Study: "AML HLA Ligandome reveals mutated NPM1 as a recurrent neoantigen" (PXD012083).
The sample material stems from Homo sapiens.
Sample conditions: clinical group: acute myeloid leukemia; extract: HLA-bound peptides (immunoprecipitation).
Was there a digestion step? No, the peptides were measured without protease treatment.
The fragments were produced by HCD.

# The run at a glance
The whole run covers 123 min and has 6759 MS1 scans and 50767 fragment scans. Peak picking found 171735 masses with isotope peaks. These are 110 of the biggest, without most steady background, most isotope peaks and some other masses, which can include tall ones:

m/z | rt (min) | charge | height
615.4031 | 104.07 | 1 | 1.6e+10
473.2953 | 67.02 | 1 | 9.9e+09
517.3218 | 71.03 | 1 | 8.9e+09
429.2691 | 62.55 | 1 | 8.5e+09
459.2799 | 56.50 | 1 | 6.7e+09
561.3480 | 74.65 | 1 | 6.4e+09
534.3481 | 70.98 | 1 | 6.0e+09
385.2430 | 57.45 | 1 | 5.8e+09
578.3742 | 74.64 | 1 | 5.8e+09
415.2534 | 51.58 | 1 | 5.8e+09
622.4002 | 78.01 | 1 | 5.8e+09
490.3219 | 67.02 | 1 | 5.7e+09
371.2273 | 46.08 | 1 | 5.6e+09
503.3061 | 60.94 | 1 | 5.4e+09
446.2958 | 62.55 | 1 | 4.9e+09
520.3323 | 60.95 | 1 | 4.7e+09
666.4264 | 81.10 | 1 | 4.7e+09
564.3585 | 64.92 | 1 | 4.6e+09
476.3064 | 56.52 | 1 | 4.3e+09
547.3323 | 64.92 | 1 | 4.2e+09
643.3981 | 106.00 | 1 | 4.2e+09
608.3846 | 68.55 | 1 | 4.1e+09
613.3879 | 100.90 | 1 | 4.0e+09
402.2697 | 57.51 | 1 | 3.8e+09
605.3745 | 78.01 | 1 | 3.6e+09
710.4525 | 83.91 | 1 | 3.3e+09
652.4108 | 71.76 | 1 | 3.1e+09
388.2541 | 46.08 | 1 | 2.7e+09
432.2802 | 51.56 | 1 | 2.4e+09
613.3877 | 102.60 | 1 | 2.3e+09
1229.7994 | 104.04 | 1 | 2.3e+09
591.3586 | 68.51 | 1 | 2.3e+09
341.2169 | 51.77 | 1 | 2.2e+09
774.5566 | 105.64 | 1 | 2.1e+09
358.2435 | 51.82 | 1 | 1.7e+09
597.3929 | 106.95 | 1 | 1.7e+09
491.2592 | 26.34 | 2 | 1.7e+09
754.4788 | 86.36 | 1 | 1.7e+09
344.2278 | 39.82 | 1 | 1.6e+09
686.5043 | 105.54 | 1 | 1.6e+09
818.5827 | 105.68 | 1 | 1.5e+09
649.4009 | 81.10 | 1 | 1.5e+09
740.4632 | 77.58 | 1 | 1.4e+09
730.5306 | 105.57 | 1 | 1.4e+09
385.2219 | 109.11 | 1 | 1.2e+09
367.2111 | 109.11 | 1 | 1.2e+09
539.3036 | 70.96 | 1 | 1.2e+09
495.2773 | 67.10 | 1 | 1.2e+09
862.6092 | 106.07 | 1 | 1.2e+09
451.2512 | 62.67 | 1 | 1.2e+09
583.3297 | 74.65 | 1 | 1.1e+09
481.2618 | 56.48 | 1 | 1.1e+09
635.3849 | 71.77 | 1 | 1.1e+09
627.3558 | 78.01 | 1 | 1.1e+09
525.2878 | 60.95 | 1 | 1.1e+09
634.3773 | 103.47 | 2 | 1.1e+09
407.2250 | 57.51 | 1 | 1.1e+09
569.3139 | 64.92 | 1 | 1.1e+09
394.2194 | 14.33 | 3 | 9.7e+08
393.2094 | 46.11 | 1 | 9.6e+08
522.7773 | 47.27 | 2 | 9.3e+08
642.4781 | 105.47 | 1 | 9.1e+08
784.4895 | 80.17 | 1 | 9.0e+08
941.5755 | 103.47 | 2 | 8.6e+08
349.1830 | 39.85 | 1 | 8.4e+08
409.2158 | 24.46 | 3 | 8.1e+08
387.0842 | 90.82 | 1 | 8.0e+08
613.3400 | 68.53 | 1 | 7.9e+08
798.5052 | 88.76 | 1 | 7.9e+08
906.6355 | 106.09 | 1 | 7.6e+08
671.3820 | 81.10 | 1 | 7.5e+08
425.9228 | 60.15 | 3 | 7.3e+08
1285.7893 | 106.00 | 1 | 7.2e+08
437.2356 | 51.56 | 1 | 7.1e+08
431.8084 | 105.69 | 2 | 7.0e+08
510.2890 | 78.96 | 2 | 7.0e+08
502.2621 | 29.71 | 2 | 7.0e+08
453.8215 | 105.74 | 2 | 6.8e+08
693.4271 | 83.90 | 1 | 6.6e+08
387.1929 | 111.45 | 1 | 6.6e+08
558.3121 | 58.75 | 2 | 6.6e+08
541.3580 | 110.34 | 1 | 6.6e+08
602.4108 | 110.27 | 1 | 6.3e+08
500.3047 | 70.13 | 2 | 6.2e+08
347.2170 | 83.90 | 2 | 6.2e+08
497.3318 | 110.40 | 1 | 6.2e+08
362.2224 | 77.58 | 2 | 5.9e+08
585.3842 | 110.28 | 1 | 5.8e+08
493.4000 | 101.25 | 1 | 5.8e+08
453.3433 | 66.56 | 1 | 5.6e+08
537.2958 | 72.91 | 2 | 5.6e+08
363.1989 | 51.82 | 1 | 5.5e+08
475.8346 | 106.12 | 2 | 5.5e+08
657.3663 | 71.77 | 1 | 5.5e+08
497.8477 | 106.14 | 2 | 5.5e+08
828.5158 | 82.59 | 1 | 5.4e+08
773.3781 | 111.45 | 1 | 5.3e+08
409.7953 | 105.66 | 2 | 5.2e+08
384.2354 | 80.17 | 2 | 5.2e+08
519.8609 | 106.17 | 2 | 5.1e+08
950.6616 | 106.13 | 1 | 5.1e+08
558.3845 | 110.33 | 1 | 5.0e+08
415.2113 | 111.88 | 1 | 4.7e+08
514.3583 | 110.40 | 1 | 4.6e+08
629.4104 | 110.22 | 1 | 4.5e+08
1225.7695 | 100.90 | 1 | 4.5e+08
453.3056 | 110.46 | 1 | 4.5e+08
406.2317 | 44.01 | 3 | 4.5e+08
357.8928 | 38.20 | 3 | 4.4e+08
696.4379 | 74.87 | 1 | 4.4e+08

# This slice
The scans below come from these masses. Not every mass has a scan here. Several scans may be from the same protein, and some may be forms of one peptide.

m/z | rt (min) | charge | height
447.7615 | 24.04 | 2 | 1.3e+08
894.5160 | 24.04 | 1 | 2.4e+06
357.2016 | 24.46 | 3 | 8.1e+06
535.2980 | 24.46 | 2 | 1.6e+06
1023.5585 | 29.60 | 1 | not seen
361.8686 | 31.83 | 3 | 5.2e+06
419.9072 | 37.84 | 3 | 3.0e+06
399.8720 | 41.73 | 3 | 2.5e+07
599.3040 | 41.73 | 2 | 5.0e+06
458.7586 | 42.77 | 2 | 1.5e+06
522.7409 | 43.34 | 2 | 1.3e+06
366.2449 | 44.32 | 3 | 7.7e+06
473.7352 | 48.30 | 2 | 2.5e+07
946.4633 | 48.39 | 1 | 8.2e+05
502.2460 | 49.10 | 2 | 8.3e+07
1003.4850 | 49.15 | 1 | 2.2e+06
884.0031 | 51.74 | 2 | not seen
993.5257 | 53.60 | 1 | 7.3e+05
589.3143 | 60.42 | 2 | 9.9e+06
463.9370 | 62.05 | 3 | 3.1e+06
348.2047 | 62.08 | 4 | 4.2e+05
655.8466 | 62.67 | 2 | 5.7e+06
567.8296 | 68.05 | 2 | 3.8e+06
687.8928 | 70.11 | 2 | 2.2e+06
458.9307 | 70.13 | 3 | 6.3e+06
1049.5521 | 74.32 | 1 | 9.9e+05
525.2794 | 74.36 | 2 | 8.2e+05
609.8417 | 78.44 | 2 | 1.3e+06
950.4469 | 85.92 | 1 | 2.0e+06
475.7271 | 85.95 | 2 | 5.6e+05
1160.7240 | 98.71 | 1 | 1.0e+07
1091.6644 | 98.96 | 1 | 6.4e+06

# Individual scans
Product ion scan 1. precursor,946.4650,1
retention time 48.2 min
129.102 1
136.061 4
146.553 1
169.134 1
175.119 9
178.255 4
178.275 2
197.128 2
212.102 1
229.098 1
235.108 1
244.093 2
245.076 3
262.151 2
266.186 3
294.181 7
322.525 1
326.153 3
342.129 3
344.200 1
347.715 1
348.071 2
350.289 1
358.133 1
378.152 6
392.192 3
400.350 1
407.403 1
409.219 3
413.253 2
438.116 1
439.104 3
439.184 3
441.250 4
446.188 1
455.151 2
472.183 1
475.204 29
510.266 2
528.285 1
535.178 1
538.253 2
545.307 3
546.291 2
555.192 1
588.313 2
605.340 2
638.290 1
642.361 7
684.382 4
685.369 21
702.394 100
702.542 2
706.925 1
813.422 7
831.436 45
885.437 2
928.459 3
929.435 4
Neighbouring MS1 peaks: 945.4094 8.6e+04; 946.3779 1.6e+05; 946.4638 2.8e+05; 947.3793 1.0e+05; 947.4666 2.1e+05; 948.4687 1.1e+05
Fragment assignments:
- y1 +R, 175.119
- y2 +S, 262.151
- y3 +F, 409.219
- y5 +PV, 605.340
- y6 +P, 702.394
- y7 +E, 831.436
- b2 +DE, 245.076
- b3 +P, 342.129
- b4 +P, 439.184
- b5 +V, 538.253
- y5-NH3, 588.313
- y6-H2O, 684.382
- y6-NH3, 685.369
- y7-H2O, 813.422
- precursor-H2O, 928.459
- precursor-NH3, 929.435
- internal PV-CO, 169.134
- internal PV, 197.128
- internal FS, 235.108
- internal PPV, 294.181
- internal PPVF, 441.250
- internal PPVFS, 528.285
Assignment: DEPPVFSR - secure, 99%
From: Tumor susceptibility gene 101 protein (TSG101, Q99816) (or a close relative)

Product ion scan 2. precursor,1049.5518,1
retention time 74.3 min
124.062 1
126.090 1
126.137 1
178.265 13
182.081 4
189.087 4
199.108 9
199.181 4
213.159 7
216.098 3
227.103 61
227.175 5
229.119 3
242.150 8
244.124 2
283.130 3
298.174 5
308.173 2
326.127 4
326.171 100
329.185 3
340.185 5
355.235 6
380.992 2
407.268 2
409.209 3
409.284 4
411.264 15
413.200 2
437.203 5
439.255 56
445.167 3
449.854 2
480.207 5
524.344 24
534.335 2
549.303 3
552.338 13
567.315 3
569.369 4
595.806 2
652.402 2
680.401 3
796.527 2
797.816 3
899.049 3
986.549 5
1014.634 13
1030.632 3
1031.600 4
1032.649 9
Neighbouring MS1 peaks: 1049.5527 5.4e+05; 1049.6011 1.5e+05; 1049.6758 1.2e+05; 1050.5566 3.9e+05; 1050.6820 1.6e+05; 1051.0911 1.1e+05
Fragment assignments:
- y1 +Y, 182.081
- y2 +T, 283.130
- b2 +PE, 227.103
- b3 +V, 326.171
- b4 +L, 439.255
- b5 +L, 552.338
- b6 +Q, 680.401
- y4-H2O, 480.207
- b5-H2O, 534.335
- a2, 199.108
- a3, 298.174
- a5, 524.344
- a6, 652.402
- internal ST, 189.087
- internal LL-CO, 199.181
- internal VL, 213.159
- internal QS, 216.098
- internal LL, 227.175
- internal EV, 229.119
- internal LQ, 242.150
- internal LLQ, 355.235
Assignment: PEVLLQSTY - secure, 99%
From: Cyclin-dependent kinase 4 (CDK4, P11802)

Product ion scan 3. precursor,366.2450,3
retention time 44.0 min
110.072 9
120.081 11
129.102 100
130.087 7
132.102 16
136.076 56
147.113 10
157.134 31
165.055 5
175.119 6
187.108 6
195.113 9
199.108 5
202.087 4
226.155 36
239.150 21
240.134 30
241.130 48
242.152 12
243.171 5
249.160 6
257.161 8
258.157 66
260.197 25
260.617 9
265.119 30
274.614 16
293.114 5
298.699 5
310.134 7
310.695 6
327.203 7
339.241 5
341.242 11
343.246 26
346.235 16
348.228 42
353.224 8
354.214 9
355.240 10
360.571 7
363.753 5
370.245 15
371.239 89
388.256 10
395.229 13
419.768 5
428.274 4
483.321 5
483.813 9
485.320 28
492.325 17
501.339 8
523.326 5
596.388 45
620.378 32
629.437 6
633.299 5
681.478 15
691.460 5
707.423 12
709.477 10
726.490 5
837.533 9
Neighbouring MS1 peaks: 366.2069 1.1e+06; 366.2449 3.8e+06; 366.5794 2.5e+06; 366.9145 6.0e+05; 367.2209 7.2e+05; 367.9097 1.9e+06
Fragment assignments:
- y1 +L, 132.102
- y2 +K, 260.197
- y3 +Q, 388.256
- y4 +I, 501.339
- y5 +K, 629.437
- y6 +P, 726.490
- y6^2, 363.753
- b2 +TR, 258.157
- b3 +I, 371.239
- b5 +PK, 596.388
- b5^2, 298.699
- b6 +I, 709.477
- b6^2, 355.240
- b7 +Q, 837.533
- b8^2 +K, 483.321
- y2-NH3, 243.171
- y3-H2O, 370.245
- b2-NH3, 241.130
- b3-NH3, 354.214
- b6-H2O, 691.460
- b6-H2O^2, 346.235
- a3, 343.246
- a6, 681.478
- precursor-NH3^3, 360.571
- internal IPK, 339.241
Assignment: TRIPKIQKL - secure, 99%
From: Heat shock cognate 71 kDa protein (HSPA8, P11142) (or a close relative)

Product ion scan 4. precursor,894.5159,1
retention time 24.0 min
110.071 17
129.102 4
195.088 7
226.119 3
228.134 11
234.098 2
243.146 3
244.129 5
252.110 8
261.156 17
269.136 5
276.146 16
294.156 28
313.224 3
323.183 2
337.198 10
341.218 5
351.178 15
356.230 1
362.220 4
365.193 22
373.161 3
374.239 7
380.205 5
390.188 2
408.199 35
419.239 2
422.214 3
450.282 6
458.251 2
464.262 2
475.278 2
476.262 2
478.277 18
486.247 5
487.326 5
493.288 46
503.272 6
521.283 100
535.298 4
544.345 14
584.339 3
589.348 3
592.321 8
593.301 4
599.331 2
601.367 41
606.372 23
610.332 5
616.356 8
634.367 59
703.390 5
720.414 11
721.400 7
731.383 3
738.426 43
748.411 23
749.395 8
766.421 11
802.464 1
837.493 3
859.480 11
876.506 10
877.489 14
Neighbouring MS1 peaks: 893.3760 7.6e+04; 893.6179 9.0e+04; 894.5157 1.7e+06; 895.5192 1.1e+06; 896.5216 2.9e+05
Fragment assignments:
- y2 +NK, 261.156
- y3 +I, 374.239
- y4 +L, 487.326
- y5 +G, 544.345
- y6 +G, 601.367
- y7 +H, 738.426
- y8 +V, 837.493
- b3 +GVH, 294.156
- b4 +G, 351.178
- b5 +G, 408.199
- b6 +L, 521.283
- b7 +I, 634.367
- b8 +N, 748.411
- y2-H2O, 243.146
- y3-H2O, 356.230
- y6-NH3, 584.339
- y7-NH3, 721.400
- b5-H2O, 390.188
- b6-H2O, 503.272
- b7-H2O, 616.356
- b8-NH3, 731.383
- a2, 129.102
- a4, 323.183
- a5, 380.205
- a6, 493.288
- a7, 606.372
- a8, 720.414
- precursor-H2O, 876.506
- precursor-NH3, 877.489
- internal HG, 195.088
- internal IN, 228.134
- internal HGG, 252.110
- internal LIN, 341.218
- internal HGGL, 365.193
- H immonium, 110.071
Assignment: GVHGGLINK - probable, 90%; else GVHGGILNK - outside chance, 5%
From: Profilin-1 (PFN1, P07737) (or a close relative)

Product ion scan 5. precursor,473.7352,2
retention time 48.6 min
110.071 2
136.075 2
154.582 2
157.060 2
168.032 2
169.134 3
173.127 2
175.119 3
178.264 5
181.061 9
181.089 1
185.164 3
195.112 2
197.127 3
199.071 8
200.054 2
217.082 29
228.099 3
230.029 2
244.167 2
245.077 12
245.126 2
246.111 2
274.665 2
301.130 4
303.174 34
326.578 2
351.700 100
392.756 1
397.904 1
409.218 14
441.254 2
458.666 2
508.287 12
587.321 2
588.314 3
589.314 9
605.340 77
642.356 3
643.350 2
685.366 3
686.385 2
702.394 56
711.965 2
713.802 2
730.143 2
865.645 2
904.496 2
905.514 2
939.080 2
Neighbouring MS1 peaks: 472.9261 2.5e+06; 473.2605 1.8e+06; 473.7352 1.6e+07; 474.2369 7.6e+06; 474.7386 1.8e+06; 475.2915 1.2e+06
The same neutral mass as scan 1, at another charge and at about the same time. The peaks in common include that scan's b2, y1, y3, y5 and y6.
Fragment assignments:
- y1 +R, 175.119
- y3 +FS, 409.218
- y4 +V, 508.287
- y5 +P, 605.340
- y5^2, 303.174
- y6 +P, 702.394
- y6^2, 351.700
- b2 +DE, 245.077
- y2-NH3, 245.126
- y5-NH3, 588.314
- y6-NH3, 685.366
- a2, 217.082
- internal PV-CO, 169.134
- internal PP, 195.112
- internal PV, 197.127
Assignment: DEPPVFSR - secure, 99%
From: Tumor susceptibility gene 101 protein (TSG101, Q99816) (or a close relative)

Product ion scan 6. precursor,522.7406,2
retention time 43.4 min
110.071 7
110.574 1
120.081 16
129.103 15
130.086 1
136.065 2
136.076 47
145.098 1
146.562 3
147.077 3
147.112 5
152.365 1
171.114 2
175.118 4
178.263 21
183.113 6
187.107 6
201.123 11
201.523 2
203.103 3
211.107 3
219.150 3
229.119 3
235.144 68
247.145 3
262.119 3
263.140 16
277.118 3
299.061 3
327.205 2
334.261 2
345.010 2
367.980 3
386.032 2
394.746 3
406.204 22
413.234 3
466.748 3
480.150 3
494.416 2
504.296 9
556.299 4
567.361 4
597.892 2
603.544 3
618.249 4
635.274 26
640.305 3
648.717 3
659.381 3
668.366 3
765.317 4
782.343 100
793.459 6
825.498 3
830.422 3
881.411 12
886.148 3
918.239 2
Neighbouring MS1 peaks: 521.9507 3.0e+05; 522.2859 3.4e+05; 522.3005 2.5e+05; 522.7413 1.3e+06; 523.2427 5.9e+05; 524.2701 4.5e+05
Fragment assignments:
- y1 +R, 175.118
- y4 +GSS, 406.204
- y6 +ND, 635.274
- y7 +F, 782.343
- y8 +V, 881.411
- b2 +YV, 263.140
- y6-NH3, 618.249
- b7-H2O, 765.317
- a2, 235.144
- internal VF-CO, 219.150
- internal VF, 247.145
- internal FN, 262.119
- F immonium, 120.081
- Y immonium, 136.076
Assignment: YVFNDGSSR - probable, 95%
From: Tumor susceptibility gene 101 protein (TSG101, Q99816)

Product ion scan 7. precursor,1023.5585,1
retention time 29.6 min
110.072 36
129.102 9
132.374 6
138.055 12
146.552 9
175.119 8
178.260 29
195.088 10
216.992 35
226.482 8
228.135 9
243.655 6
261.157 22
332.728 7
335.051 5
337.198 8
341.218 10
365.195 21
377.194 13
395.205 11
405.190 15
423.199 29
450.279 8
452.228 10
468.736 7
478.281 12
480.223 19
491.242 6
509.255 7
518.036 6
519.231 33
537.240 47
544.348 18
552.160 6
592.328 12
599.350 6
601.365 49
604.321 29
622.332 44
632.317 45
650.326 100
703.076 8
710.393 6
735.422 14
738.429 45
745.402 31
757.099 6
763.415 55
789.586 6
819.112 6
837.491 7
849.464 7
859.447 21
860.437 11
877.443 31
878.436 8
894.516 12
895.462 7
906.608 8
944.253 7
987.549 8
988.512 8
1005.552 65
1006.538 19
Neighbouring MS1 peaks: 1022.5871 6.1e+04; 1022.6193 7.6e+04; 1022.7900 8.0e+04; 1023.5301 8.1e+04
Against scan 4, the neutral mass is about 129.04 Da heavier. Shared peaks include that scan's y2, y5, y6, y7 and y8. Shifted by that mass: that scan's b3 to 423.199 (b4 here), b4 to 480.223 (b5 here), b5 to 537.240 (b6 here), b6 to 650.326 (b7 here), b7 to 763.415 (b8 here).
Fragment assignments:
- y2 +NK, 261.157
- y5 +GLI, 544.348
- y6 +G, 601.365
- y7 +H, 738.429
- y8 +V, 837.491
- y9 +G, 894.516
- b4, 423.199
- b5 +G, 480.223
- b6 +G, 537.240
- b7 +L, 650.326
- b8 +I, 763.415
- b9 +N, 877.443
- y1-H2O, 129.102
- b6-H2O, 519.231
- b7-H2O, 632.317
- b8-H2O, 745.402
- b9-H2O, 859.447
- b9-NH3, 860.437
- a4, 395.205
- a5, 452.228
- a7, 622.332
- a9, 849.464
- precursor-H2O, 1005.552
- precursor-NH3, 1006.538
- internal HG, 195.088
- internal IN, 228.135
- internal LIN, 341.218
- internal HGGL, 365.195
- H immonium, 110.072
Assignment: EGVHGGLINK - secure, 99%
From: Profilin-1 (PFN1, P07737)

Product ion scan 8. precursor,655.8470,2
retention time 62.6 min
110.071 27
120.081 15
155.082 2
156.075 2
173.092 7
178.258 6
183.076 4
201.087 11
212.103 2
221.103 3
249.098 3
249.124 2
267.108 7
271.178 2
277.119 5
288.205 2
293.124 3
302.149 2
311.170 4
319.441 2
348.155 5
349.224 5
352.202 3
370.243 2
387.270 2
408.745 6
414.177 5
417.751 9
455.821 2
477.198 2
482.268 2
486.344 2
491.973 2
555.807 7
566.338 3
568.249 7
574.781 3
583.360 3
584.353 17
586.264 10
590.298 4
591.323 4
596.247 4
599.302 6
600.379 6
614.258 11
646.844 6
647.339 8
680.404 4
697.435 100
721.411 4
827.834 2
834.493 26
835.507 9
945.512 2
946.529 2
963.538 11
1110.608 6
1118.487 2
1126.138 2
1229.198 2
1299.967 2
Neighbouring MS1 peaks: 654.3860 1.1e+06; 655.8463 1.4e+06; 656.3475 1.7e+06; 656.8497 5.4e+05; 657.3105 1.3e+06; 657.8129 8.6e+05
Fragment assignments:
- y2 +RL, 288.205
- y3 +V, 387.270
- y4 +V, 486.344
- y5 +N, 600.379
- y6 +P, 697.435
- y6^2, 349.224
- y7 +H, 834.493
- y7^2, 417.751
- y8 +E, 963.538
- y8^2, 482.268
- y9 +F, 1110.608
- y9^2, 555.807
- y10^2 +A, 591.323
- b2 +EA, 201.087
- b3 +F, 348.155
- b4 +E, 477.198
- b5 +H, 614.258
- b10^2, 590.298
- y2-NH3, 271.178
- y3-NH3, 370.243
- y5-NH3, 583.360
- y6-NH3, 680.404
- y8-H2O, 945.512
- b2-H2O, 183.076
- b5-H2O, 596.247
- a2, 173.092
- a5, 586.264
- precursor-H2O^2, 646.844
- precursor-NH3^2, 647.339
- internal PN, 212.103
- internal EH-H2O, 249.098
- internal FE-CO, 249.124
- internal EH, 267.108
- internal FE, 277.119
- internal PNV, 311.170
- internal FEH, 414.177
- internal PNVVR, 566.338
- H immonium, 110.071
- F immonium, 120.081
Assignment: EAFEHPNVVRL - secure, 99%
From: Cyclin-dependent kinase 4 (CDK4, P11802)

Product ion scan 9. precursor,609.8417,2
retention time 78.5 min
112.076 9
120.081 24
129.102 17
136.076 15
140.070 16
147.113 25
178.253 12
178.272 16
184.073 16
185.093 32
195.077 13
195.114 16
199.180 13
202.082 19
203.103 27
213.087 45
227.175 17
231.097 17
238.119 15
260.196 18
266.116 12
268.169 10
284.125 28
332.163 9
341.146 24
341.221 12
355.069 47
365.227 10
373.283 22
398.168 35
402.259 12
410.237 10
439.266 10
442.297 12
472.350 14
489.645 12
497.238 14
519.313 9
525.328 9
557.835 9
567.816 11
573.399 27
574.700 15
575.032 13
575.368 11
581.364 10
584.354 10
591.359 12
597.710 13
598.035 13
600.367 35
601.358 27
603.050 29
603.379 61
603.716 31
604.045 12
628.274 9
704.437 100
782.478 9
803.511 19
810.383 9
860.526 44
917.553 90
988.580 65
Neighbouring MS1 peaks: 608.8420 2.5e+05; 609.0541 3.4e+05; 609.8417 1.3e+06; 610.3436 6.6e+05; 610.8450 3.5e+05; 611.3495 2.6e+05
Fragment assignments:
- y1 +K, 147.113
- y2 +I, 260.196
- y3 +L, 373.283
- y4 +V, 472.350
- y5 +T, 573.399
- y6 +M, 704.437
- y7 +V, 803.511
- y7^2, 402.259
- y8 +G, 860.526
- y9 +G, 917.553
- y10 +A, 988.580
- b2 +ET, 231.097
- y1-H2O, 129.102
- b2-H2O, 213.087
- b3-H2O, 284.125
- b4-H2O, 341.146
- b5-H2O, 398.168
- b6-H2O, 497.238
- b7-H2O, 628.274
- a2, 203.103
- internal LI-CO, 199.180
- internal LI, 227.175
- internal VMT, 332.163
Assignment: ETAGGVMTVLIK - secure, 99%
From: Heat shock cognate 71 kDa protein (HSPA8, P11142)

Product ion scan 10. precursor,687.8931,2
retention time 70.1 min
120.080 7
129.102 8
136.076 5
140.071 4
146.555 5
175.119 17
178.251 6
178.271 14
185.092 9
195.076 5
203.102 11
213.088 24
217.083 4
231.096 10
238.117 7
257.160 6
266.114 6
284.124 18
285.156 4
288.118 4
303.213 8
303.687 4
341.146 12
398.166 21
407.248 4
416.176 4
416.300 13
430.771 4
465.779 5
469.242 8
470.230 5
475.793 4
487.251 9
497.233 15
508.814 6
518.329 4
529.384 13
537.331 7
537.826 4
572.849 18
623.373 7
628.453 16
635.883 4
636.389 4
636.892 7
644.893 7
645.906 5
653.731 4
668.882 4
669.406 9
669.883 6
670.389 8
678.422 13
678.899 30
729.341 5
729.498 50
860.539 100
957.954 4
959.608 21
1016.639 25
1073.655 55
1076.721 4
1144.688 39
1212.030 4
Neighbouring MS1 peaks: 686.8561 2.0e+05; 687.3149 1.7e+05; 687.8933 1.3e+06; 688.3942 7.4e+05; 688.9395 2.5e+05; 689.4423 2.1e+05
Against scan 9, this peptide measures about 156.10 Da heavier. Recurring here: that scan's b2. Shifted by that mass: scan 9's y1 to 303.213 (y2 here), y2 to 416.300 (y3 here), y3 to 529.384 (y4 here), y4 to 628.453 (y5 here), y5 to 729.498 (y6 here).
Fragment assignments:
- y1 +R, 175.119
- y2 +K, 303.213
- y3 +I, 416.300
- y4 +L, 529.384
- y5 +V, 628.453
- y6 +T, 729.498
- y7 +M, 860.539
- y7^2, 430.771
- y8 +V, 959.608
- y9 +G, 1016.639
- y9^2, 508.814
- y10 +G, 1073.655
- y10^2, 537.331
- y11 +A, 1144.688
- y11^2, 572.849
- y12^2 +T, 623.373
- b2 +ET, 231.096
- b5 +AGG, 416.176
- b2-H2O, 213.088
- b3-H2O, 284.124
- b4-H2O, 341.146
- b5-H2O, 398.166
- b6-H2O, 497.233
- a2, 203.102
- precursor-H2O^2, 678.899
- internal AGGV, 285.156
Assignment: ETAGGVMTVLIKR - secure, 99%
From: Heat shock cognate 71 kDa protein (HSPA8, P11142)

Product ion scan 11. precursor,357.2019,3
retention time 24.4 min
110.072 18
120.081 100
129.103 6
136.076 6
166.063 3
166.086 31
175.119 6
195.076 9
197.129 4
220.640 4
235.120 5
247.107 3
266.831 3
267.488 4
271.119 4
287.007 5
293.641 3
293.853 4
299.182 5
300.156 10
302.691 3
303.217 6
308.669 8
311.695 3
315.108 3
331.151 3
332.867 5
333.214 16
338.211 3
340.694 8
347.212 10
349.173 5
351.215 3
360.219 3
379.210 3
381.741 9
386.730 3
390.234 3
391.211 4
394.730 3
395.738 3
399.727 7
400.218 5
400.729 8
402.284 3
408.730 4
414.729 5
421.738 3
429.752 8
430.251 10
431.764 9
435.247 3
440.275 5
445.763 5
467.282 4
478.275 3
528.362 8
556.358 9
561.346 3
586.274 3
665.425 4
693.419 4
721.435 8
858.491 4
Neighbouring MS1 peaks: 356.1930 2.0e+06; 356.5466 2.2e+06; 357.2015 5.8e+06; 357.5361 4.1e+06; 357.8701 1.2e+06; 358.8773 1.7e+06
Fragment assignments:
- y1 +F, 166.086
- y6, 721.435
- y7 +H, 858.491
- y7^2, 429.752
- y8^2 +P, 478.275
- b2-NH3, 195.076
- b3-H2O, 331.151
- b5-NH3^2, 308.669
- b7-NH3^2, 408.730
- internal PH, 235.120
- H immonium, 110.072
- F immonium, 120.081
Assignment: NPHKRISAF - secure, 98%
From: Cyclin-dependent kinase 4 (CDK4, P11802)

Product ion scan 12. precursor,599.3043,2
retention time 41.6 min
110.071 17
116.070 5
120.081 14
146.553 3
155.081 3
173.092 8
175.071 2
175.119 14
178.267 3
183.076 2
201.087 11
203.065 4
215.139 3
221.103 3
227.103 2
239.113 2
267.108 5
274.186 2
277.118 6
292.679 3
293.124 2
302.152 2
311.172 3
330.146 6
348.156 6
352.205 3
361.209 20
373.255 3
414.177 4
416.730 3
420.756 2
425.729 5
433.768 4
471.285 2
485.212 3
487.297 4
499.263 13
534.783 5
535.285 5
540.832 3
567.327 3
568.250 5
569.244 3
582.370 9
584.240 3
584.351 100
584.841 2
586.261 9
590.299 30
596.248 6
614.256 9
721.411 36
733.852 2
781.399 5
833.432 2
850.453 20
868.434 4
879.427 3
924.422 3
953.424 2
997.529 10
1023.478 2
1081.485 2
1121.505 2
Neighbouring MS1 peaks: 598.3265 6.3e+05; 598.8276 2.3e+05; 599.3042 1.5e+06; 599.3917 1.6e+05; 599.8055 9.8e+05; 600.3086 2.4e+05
Compared with scan 8, the neutral mass is about 113.09 Da lighter. The peaks in common include scan 8's b2, b3 and b5. Moved by the same mass: that scan's y2 to 175.119 (y1 here), y3 to 274.186 (y2 here), y4 to 373.255 (y3 here), y5 to 487.297 (y4 here), y6 to 584.351 (y5 here).
Fragment assignments:
- y1 +R, 175.119
- y2 +V, 274.186
- y3 +V, 373.255
- y4 +N, 487.297
- y5 +P, 584.351
- y5^2, 292.679
- y6 +H, 721.411
- y6^2, 361.209
- y7 +E, 850.453
- y7^2, 425.729
- y8 +F, 997.529
- y8^2, 499.263
- y9^2 +A, 534.783
- b2 +EA, 201.087
- b3 +F, 348.156
- b5 +EH, 614.256
- b8 +PNV, 924.422
- y5-NH3, 567.327
- y7-NH3, 833.432
- b2-H2O, 183.076
- b3-H2O, 330.146
- b5-H2O, 596.248
- a2, 173.092
- a5, 586.261
- precursor-H2O^2, 590.299
- internal EH-CO, 239.113
- internal EH, 267.108
- internal FE, 277.118
- internal PNV, 311.172
- internal FEH, 414.177
- internal AFEH, 485.212
- H immonium, 110.071
- F immonium, 120.081
- y9^2 M+1, 535.285
Assignment: EAFEHPNVVR - secure, 99%
From: Cyclin-dependent kinase 4 (CDK4, P11802)

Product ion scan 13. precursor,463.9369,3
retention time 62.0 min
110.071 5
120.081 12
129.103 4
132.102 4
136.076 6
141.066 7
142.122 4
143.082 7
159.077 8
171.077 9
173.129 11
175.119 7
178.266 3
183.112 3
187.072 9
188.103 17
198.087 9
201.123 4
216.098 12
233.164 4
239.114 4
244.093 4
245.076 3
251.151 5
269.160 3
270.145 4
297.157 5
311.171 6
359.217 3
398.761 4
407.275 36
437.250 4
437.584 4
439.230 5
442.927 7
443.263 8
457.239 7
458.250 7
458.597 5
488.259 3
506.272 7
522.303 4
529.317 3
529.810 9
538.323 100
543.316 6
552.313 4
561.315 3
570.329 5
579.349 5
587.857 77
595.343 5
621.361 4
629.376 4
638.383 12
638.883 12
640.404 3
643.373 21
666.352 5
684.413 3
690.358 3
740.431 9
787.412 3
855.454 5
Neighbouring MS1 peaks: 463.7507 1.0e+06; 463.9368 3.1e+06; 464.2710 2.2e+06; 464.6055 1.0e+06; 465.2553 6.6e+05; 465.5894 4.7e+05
Fragment assignments:
- y1 +R, 175.119
- y7^2, 407.275
- y9^2 +FD, 538.323
- y9^3, 359.217
- y10^2 +V, 587.857
- y11^2 +T, 638.383
- b2 +NT, 216.098
- y7-NH3^2, 398.761
- y9-H2O^2, 529.317
- y9-NH3^2, 529.810
- y10-NH3^2, 579.349
- y11-H2O^2, 629.376
- b2-H2O, 198.087
- b3-H2O, 297.157
- a2, 188.103
- internal DA-CO, 159.077
- internal TV-CO, 173.129
- internal TV-H2O, 183.112
- internal DA, 187.072
- internal TV, 201.123
- F immonium, 120.081
- y11^2 M+1, 638.883
Assignment: NTVFDAKRLIGR - probable, 90%
From: Heat shock cognate 71 kDa protein (HSPA8, P11142) (or a close relative)
Probable second peptide in the scan: RVYSPPEWISR, 3+, precursor 463.91. Ions: b4 506.272, y4 561.315, y5 690.358, y6 787.412

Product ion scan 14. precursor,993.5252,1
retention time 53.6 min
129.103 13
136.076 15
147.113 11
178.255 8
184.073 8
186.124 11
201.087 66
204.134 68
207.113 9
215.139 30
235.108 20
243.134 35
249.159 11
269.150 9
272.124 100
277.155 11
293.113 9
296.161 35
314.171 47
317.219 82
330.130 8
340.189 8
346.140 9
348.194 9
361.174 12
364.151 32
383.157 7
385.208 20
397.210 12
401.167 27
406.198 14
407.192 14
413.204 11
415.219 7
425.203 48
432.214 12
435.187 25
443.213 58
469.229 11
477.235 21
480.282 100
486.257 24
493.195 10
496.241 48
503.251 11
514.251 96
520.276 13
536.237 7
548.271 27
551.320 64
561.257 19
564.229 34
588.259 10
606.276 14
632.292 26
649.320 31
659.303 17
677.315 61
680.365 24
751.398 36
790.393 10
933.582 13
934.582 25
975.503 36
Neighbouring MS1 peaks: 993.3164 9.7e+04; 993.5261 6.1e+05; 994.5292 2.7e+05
Fragment assignments:
- y1 +K, 147.113
- y2 +G, 204.134
- y3 +L, 317.219
- y4 +Y, 480.282
- y5 +A, 551.320
- y6 +E, 680.365
- y7 +A, 751.398
- b2 +EI, 243.134
- b3 +A, 314.171
- b4 +E, 443.213
- b5 +A, 514.251
- b6 +Y, 677.315
- b7 +L, 790.393
- y1-H2O, 129.103
- y2-H2O, 186.124
- b4-H2O, 425.203
- b5-H2O, 496.241
- b6-H2O, 659.303
- a2, 215.139
- a4, 415.219
- a5, 486.257
- a6, 649.320
- internal AE, 201.087
- internal AY-CO, 207.113
- internal AY, 235.108
- internal YL-CO, 249.159
- internal AEA, 272.124
- internal YL, 277.155
- internal EAY-H2O, 346.140
- internal AYL, 348.194
- internal EAY, 364.151
- internal IAEA, 385.208
- internal AEAY, 435.187
- internal EAYL, 477.235
- Y immonium, 136.076
Assignment: EIAEAYLGK - secure, 99%
From: Heat shock cognate 71 kDa protein (HSPA8, P11142)

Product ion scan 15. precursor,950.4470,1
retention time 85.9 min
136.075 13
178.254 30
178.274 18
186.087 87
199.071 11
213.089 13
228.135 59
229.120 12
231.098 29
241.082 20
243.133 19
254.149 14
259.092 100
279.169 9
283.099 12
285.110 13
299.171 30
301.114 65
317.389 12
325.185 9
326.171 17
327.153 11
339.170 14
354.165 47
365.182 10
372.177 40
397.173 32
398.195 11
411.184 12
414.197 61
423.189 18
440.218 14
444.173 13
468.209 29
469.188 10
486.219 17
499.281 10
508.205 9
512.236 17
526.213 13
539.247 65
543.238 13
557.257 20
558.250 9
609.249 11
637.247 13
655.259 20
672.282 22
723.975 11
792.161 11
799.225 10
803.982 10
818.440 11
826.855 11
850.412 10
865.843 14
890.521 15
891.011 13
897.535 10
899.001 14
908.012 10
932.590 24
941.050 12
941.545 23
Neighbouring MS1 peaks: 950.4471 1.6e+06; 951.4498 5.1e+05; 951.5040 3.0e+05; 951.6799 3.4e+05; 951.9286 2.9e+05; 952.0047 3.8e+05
Fragment assignments:
- y2 +LF, 279.169
- b2 +EE, 259.092
- b3 +L, 372.177
- b4 +N, 486.219
- b5 +A, 557.257
- b6 +D, 672.282
- b4-H2O, 468.209
- b4-NH3, 469.188
- b5-H2O, 539.247
- b6-NH3, 655.259
- a2, 231.098
- internal LNA, 299.171
- internal NAD, 301.114
- internal LNAD, 414.197
Assignment: EELNADLF - secure, 99%
From: Heat shock cognate 71 kDa protein (HSPA8, P11142) (or a close relative)

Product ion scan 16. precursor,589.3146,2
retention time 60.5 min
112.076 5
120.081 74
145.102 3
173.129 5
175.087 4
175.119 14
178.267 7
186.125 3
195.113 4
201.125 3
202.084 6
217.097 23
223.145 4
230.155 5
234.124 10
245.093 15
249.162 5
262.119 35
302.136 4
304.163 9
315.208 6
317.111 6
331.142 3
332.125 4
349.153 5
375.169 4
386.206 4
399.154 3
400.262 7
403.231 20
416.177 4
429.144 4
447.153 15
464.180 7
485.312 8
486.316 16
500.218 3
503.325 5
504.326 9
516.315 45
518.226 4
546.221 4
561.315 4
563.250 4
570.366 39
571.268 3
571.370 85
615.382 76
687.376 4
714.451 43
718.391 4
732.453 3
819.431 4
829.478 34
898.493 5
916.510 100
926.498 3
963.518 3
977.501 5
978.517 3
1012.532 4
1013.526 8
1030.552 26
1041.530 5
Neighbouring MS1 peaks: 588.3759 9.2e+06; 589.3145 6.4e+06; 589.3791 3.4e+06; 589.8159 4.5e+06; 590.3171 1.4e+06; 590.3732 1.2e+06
Fragment assignments:
- y1 +R, 175.119
- y2 +E, 304.163
- y3 +V, 403.231
- y4 +I, 516.315
- y5 +V, 615.382
- y6 +V, 714.451
- y7 +D, 829.478
- y8 +S, 916.510
- y9 +N, 1030.552
- b2 +FN, 262.119
- b3 +S, 349.153
- b4 +D, 464.180
- b5 +V, 563.250
- y3-NH3, 386.206
- y8-H2O, 898.493
- y9-NH3, 1013.526
- b2-NH3, 245.093
- b3-H2O, 331.142
- b3-NH3, 332.125
- b4-NH3, 447.153
- b5-NH3, 546.221
- a2, 234.124
- internal NS, 202.084
- internal SDV, 302.136
- internal NSD, 317.111
- internal NSDV, 416.177
- F immonium, 120.081
Assignment: FNSDVVIVER - secure, 99%
From: Chromatin assembly factor 1 subunit A (CHAF1A, Q13111)

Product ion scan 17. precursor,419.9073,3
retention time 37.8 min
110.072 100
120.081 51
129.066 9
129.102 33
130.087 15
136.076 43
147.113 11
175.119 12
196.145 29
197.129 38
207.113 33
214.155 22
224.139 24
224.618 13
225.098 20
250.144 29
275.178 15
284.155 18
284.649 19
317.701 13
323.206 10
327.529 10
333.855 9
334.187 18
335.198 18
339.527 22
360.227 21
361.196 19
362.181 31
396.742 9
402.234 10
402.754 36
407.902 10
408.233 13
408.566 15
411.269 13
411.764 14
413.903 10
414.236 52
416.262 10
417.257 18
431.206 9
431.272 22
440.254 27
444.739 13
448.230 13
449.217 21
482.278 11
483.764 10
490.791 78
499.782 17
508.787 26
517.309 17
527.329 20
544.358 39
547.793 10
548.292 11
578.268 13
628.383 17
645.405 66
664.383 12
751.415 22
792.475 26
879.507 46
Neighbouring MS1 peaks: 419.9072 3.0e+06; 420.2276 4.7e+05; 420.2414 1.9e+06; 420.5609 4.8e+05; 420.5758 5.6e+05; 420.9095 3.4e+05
Fragment assignments:
- y1 +K, 147.113
- y3 +RQ, 431.272
- y4 +L, 544.358
- y5 +T, 645.405
- y5^2, 323.206
- y6 +F, 792.475
- y6^2, 396.742
- y7 +S, 879.507
- y7^2, 440.254
- y8^2 +H, 508.787
- y8^3, 339.527
- y1-H2O, 129.102
- y1-NH3, 130.087
- y4-NH3, 527.329
- y5-NH3, 628.383
- y8-H2O^2, 499.782
- b2-H2O, 224.139
- b3-H2O, 361.196
- b3-NH3, 362.181
- b4-H2O, 448.230
- b4-NH3, 449.217
- b4-H2O^2, 224.618
- b8-NH3^2, 483.764
- b9-NH3^2, 547.793
- a2, 214.155
- precursor-H2O^3, 413.903
- precursor-NH3^3, 414.236
- internal HS, 225.098
- H immonium, 110.072
- F immonium, 120.081
- b9-NH3^2 M+1, 548.292
Assignment: QLHSFTLRQK - secure, 99%
From: Leukocyte immunoglobulin-like receptor subfamily B member 4 (LILRB4, Q8NHJ6)

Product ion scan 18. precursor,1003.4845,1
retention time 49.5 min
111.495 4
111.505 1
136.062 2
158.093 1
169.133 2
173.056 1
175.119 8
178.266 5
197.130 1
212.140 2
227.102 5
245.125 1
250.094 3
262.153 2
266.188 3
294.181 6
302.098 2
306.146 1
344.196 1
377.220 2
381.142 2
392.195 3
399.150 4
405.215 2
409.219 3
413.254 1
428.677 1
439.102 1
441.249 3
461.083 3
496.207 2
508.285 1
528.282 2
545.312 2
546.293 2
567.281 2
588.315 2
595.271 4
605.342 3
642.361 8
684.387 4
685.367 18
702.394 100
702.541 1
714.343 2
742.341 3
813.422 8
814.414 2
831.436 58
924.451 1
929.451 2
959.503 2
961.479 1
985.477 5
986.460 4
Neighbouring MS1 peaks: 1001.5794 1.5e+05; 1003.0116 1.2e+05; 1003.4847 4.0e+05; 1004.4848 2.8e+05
Relative to scan 1, the neutral mass is about 57.02 Da heavier. The peaks in common include that scan's y1, y2, y3, y5, y6 and y7. Shifted by that mass: scan 1's b2 to 302.098 (b3 here), b3 to 399.150 (b4 here), b4 to 496.207 (b5 here), b5 to 595.271 (b6 here).
Fragment assignments:
- y1 +R, 175.119
- y2 +S, 262.153
- y3 +F, 409.219
- y4 +V, 508.285
- y5 +P, 605.342
- y6 +P, 702.394
- y7 +E, 831.436
- b2 +GD, 173.056
- b3 +E, 302.098
- b4 +P, 399.150
- b5 +P, 496.207
- b6 +V, 595.271
- b7 +F, 742.341
- y5-NH3, 588.315
- y6-H2O, 684.387
- y6-NH3, 685.367
- y7-H2O, 813.422
- y7-NH3, 814.414
- b4-H2O, 381.142
- a6, 567.281
- a7, 714.343
- precursor-H2O, 985.477
- precursor-NH3, 986.460
- internal PV-CO, 169.133
- internal PV, 197.130
- internal EP, 227.102
- internal PPV, 294.181
- internal PVF, 344.196
- internal PPVF, 441.249
- internal PPVFS, 528.282
Assignment: GDEPPVFSR - secure, 99%
From: Tumor susceptibility gene 101 protein (TSG101, Q99816)

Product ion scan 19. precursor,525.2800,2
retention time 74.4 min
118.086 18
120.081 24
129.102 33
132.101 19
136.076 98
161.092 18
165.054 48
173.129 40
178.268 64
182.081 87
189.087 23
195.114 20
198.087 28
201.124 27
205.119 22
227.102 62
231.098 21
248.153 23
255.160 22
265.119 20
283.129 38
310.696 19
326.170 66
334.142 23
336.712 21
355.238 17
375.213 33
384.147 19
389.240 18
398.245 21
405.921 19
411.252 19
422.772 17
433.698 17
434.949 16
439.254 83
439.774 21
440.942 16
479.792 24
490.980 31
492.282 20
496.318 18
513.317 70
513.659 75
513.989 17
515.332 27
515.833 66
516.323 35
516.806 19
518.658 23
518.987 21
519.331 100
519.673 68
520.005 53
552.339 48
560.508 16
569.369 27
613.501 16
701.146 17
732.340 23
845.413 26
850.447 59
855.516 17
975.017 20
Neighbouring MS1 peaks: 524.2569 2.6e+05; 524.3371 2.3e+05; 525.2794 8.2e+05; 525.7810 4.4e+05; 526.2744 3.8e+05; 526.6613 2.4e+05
The same neutral mass as scan 2, in a different charge state and at about the same time. Recurring here: that scan's b2, b3, b4, b5, y1 and y2.
Fragment assignments:
- y1 +Y, 182.081
- y2 +T, 283.129
- b2 +PE, 227.102
- b3 +V, 326.170
- b4 +L, 439.254
- b5 +L, 552.339
- y2-H2O, 265.119
- Y immonium, 136.076
Assignment: PEVLLQSTY - secure, 99%
From: Cyclin-dependent kinase 4 (CDK4, P11802)

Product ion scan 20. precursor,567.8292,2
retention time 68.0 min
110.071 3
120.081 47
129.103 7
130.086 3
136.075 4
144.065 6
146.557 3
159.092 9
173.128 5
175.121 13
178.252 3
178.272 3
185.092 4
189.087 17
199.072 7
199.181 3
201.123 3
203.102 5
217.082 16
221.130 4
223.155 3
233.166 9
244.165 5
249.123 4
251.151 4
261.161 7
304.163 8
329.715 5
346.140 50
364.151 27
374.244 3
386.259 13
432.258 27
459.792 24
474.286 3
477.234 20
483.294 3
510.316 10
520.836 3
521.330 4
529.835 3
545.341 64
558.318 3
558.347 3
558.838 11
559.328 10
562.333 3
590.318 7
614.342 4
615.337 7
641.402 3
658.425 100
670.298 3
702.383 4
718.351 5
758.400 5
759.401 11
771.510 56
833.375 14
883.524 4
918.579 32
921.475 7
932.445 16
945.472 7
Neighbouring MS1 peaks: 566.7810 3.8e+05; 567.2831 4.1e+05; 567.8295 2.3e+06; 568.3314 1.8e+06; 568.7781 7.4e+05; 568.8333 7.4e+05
Fragment assignments:
- y1 +R, 175.121
- y2 +E, 304.163
- y3 +K, 432.258
- y4 +I, 545.341
- y5 +L, 658.425
- y5^2, 329.715
- y6 +L, 771.510
- y6^2, 386.259
- y7 +F, 918.579
- y7^2, 459.792
- y8^2 +T, 510.316
- b2 +DT, 217.082
- b3 +F, 364.151
- b4 +L, 477.234
- b5 +L, 590.318
- y5-NH3, 641.402
- b2-H2O, 199.072
- b3-H2O, 346.140
- a2, 189.087
- internal TF-CO, 221.130
- internal FL-CO, 233.166
- internal TF, 249.123
- internal FL, 261.161
- internal FLL, 374.244
- F immonium, 120.081
Assignment: DTFLLIKER - secure, 99%
From: Leukocyte immunoglobulin-like receptor subfamily B member 4 (LILRB4, Q8NHJ6)

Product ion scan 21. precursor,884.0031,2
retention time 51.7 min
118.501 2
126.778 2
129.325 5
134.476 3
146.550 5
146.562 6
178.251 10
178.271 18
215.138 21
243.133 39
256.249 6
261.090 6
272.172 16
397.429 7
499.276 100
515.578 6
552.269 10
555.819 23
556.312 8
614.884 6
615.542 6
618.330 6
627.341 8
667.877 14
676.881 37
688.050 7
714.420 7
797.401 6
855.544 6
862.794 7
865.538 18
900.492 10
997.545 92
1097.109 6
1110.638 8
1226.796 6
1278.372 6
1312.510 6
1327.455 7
Fragment assignments: -
Assignment: unassigned

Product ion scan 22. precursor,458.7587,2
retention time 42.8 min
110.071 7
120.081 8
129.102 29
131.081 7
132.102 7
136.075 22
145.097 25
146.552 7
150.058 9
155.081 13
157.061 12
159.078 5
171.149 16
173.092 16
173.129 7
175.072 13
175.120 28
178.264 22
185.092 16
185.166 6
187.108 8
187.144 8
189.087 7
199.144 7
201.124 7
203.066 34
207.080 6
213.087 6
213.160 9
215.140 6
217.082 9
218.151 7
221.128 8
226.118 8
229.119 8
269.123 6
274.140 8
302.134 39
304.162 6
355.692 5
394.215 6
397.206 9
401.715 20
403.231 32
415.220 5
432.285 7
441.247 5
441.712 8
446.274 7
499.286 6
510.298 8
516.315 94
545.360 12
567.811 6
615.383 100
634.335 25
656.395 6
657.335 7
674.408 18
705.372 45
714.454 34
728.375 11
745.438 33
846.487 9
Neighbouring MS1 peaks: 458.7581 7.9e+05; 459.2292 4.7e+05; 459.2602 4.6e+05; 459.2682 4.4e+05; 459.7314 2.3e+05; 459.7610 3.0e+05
Relative to scan 16, the neutral mass is about 261.11 Da lighter. Shared peaks include scan 16's y1, y2, y3, y4, y5 and y6. Shifted by that mass: that scan's b4 to 203.066 (b2 here), b5 to 302.134 (b3 here).
Fragment assignments:
- y1 +R, 175.120
- y2 +E, 304.162
- y3 +V, 403.231
- y4 +I, 516.315
- y5 +V, 615.383
- y6 +V, 714.454
- b2 +SD, 203.066
- b3 +V, 302.134
- y4-NH3, 499.286
- a2, 175.072
- a3, 274.140
Assignment: SDVVIVER - secure, 99%
From: Chromatin assembly factor 1 subunit A (CHAF1A, Q13111)

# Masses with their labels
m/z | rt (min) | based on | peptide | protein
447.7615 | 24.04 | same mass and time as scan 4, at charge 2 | GVHGGLINK | PFN1 (or a close relative)
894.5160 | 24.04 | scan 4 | GVHGGLINK | PFN1 (or a close relative)
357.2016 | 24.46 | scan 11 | NPHKRISAF | CDK4
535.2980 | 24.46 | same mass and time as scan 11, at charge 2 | NPHKRISAF | CDK4
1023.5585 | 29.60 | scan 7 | EGVHGGLINK | PFN1
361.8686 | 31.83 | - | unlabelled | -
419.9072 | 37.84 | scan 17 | QLHSFTLRQK | LILRB4
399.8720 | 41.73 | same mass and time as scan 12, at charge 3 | EAFEHPNVVR | CDK4
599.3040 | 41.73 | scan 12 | EAFEHPNVVR | CDK4
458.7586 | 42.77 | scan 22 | SDVVIVER | CHAF1A
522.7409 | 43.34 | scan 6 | YVFNDGSSR | TSG101
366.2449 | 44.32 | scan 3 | TRIPKIQKL | HSPA8 (or a close relative)
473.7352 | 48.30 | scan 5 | DEPPVFSR | TSG101 (or a close relative)
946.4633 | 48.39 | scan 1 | DEPPVFSR | TSG101 (or a close relative)
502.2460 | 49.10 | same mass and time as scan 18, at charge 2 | GDEPPVFSR | TSG101
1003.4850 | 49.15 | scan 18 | GDEPPVFSR | TSG101
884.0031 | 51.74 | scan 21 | unlabelled | -
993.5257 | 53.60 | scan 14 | EIAEAYLGK | HSPA8
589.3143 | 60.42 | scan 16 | FNSDVVIVER | CHAF1A
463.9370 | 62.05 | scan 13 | NTVFDAKRLIGR | HSPA8 (or a close relative)
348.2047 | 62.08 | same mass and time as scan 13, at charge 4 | NTVFDAKRLIGR | HSPA8 (or a close relative)
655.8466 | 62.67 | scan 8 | EAFEHPNVVRL | CDK4
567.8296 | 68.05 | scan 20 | DTFLLIKER | LILRB4
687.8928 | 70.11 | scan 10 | ETAGGVMTVLIKR | HSPA8
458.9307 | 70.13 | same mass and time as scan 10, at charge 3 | ETAGGVMTVLIKR | HSPA8
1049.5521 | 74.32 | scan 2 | PEVLLQSTY | CDK4
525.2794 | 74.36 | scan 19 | PEVLLQSTY | CDK4
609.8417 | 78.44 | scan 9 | ETAGGVMTVLIK | HSPA8
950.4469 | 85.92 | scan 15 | EELNADLF | HSPA8 (or a close relative)
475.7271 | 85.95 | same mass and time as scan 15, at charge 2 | EELNADLF | HSPA8 (or a close relative)
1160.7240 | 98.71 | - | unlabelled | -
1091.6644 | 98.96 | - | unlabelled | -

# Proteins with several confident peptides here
- Scans 1, 5, 6 and 18: 3 peptides of Tumor susceptibility gene 101 protein (TSG101, Q99816). These scans cover residues 42-50 and 136-144 of its 390 residues. 1 of the peptides could also come from a close relative.
- Scans 2, 8, 11, 12 and 19: 4 peptides of Cyclin-dependent kinase 4 (CDK4, P11802). These scans cover residues 64-74, 183-191 and 279-287 of its 303 residues.
- Scans 3, 9, 10, 13, 14 and 15: 6 peptides of Heat shock cognate 71 kDa protein (HSPA8, P11142). These scans cover residues 65-76, 129-137, 303-310, 341-349 and 404-416 of its 646 residues. 3 of the peptides could also come from a close relative.
- Scans 4 and 7: 2 peptides of Profilin-1 (PFN1, P07737). These scans cover residues 117-126 of its 140 residues. 1 of the peptides could also come from a close relative.
- Scans 16 and 22: 2 peptides of Chromatin assembly factor 1 subunit A (CHAF1A, Q13111). These scans cover residues 533-542 of its 956 residues.
- Scans 17 and 20: 2 peptides of Leukocyte immunoglobulin-like receptor subfamily B member 4 (LILRB4, Q8NHJ6). These scans cover residues 151-159 and 414-423 of its 448 residues.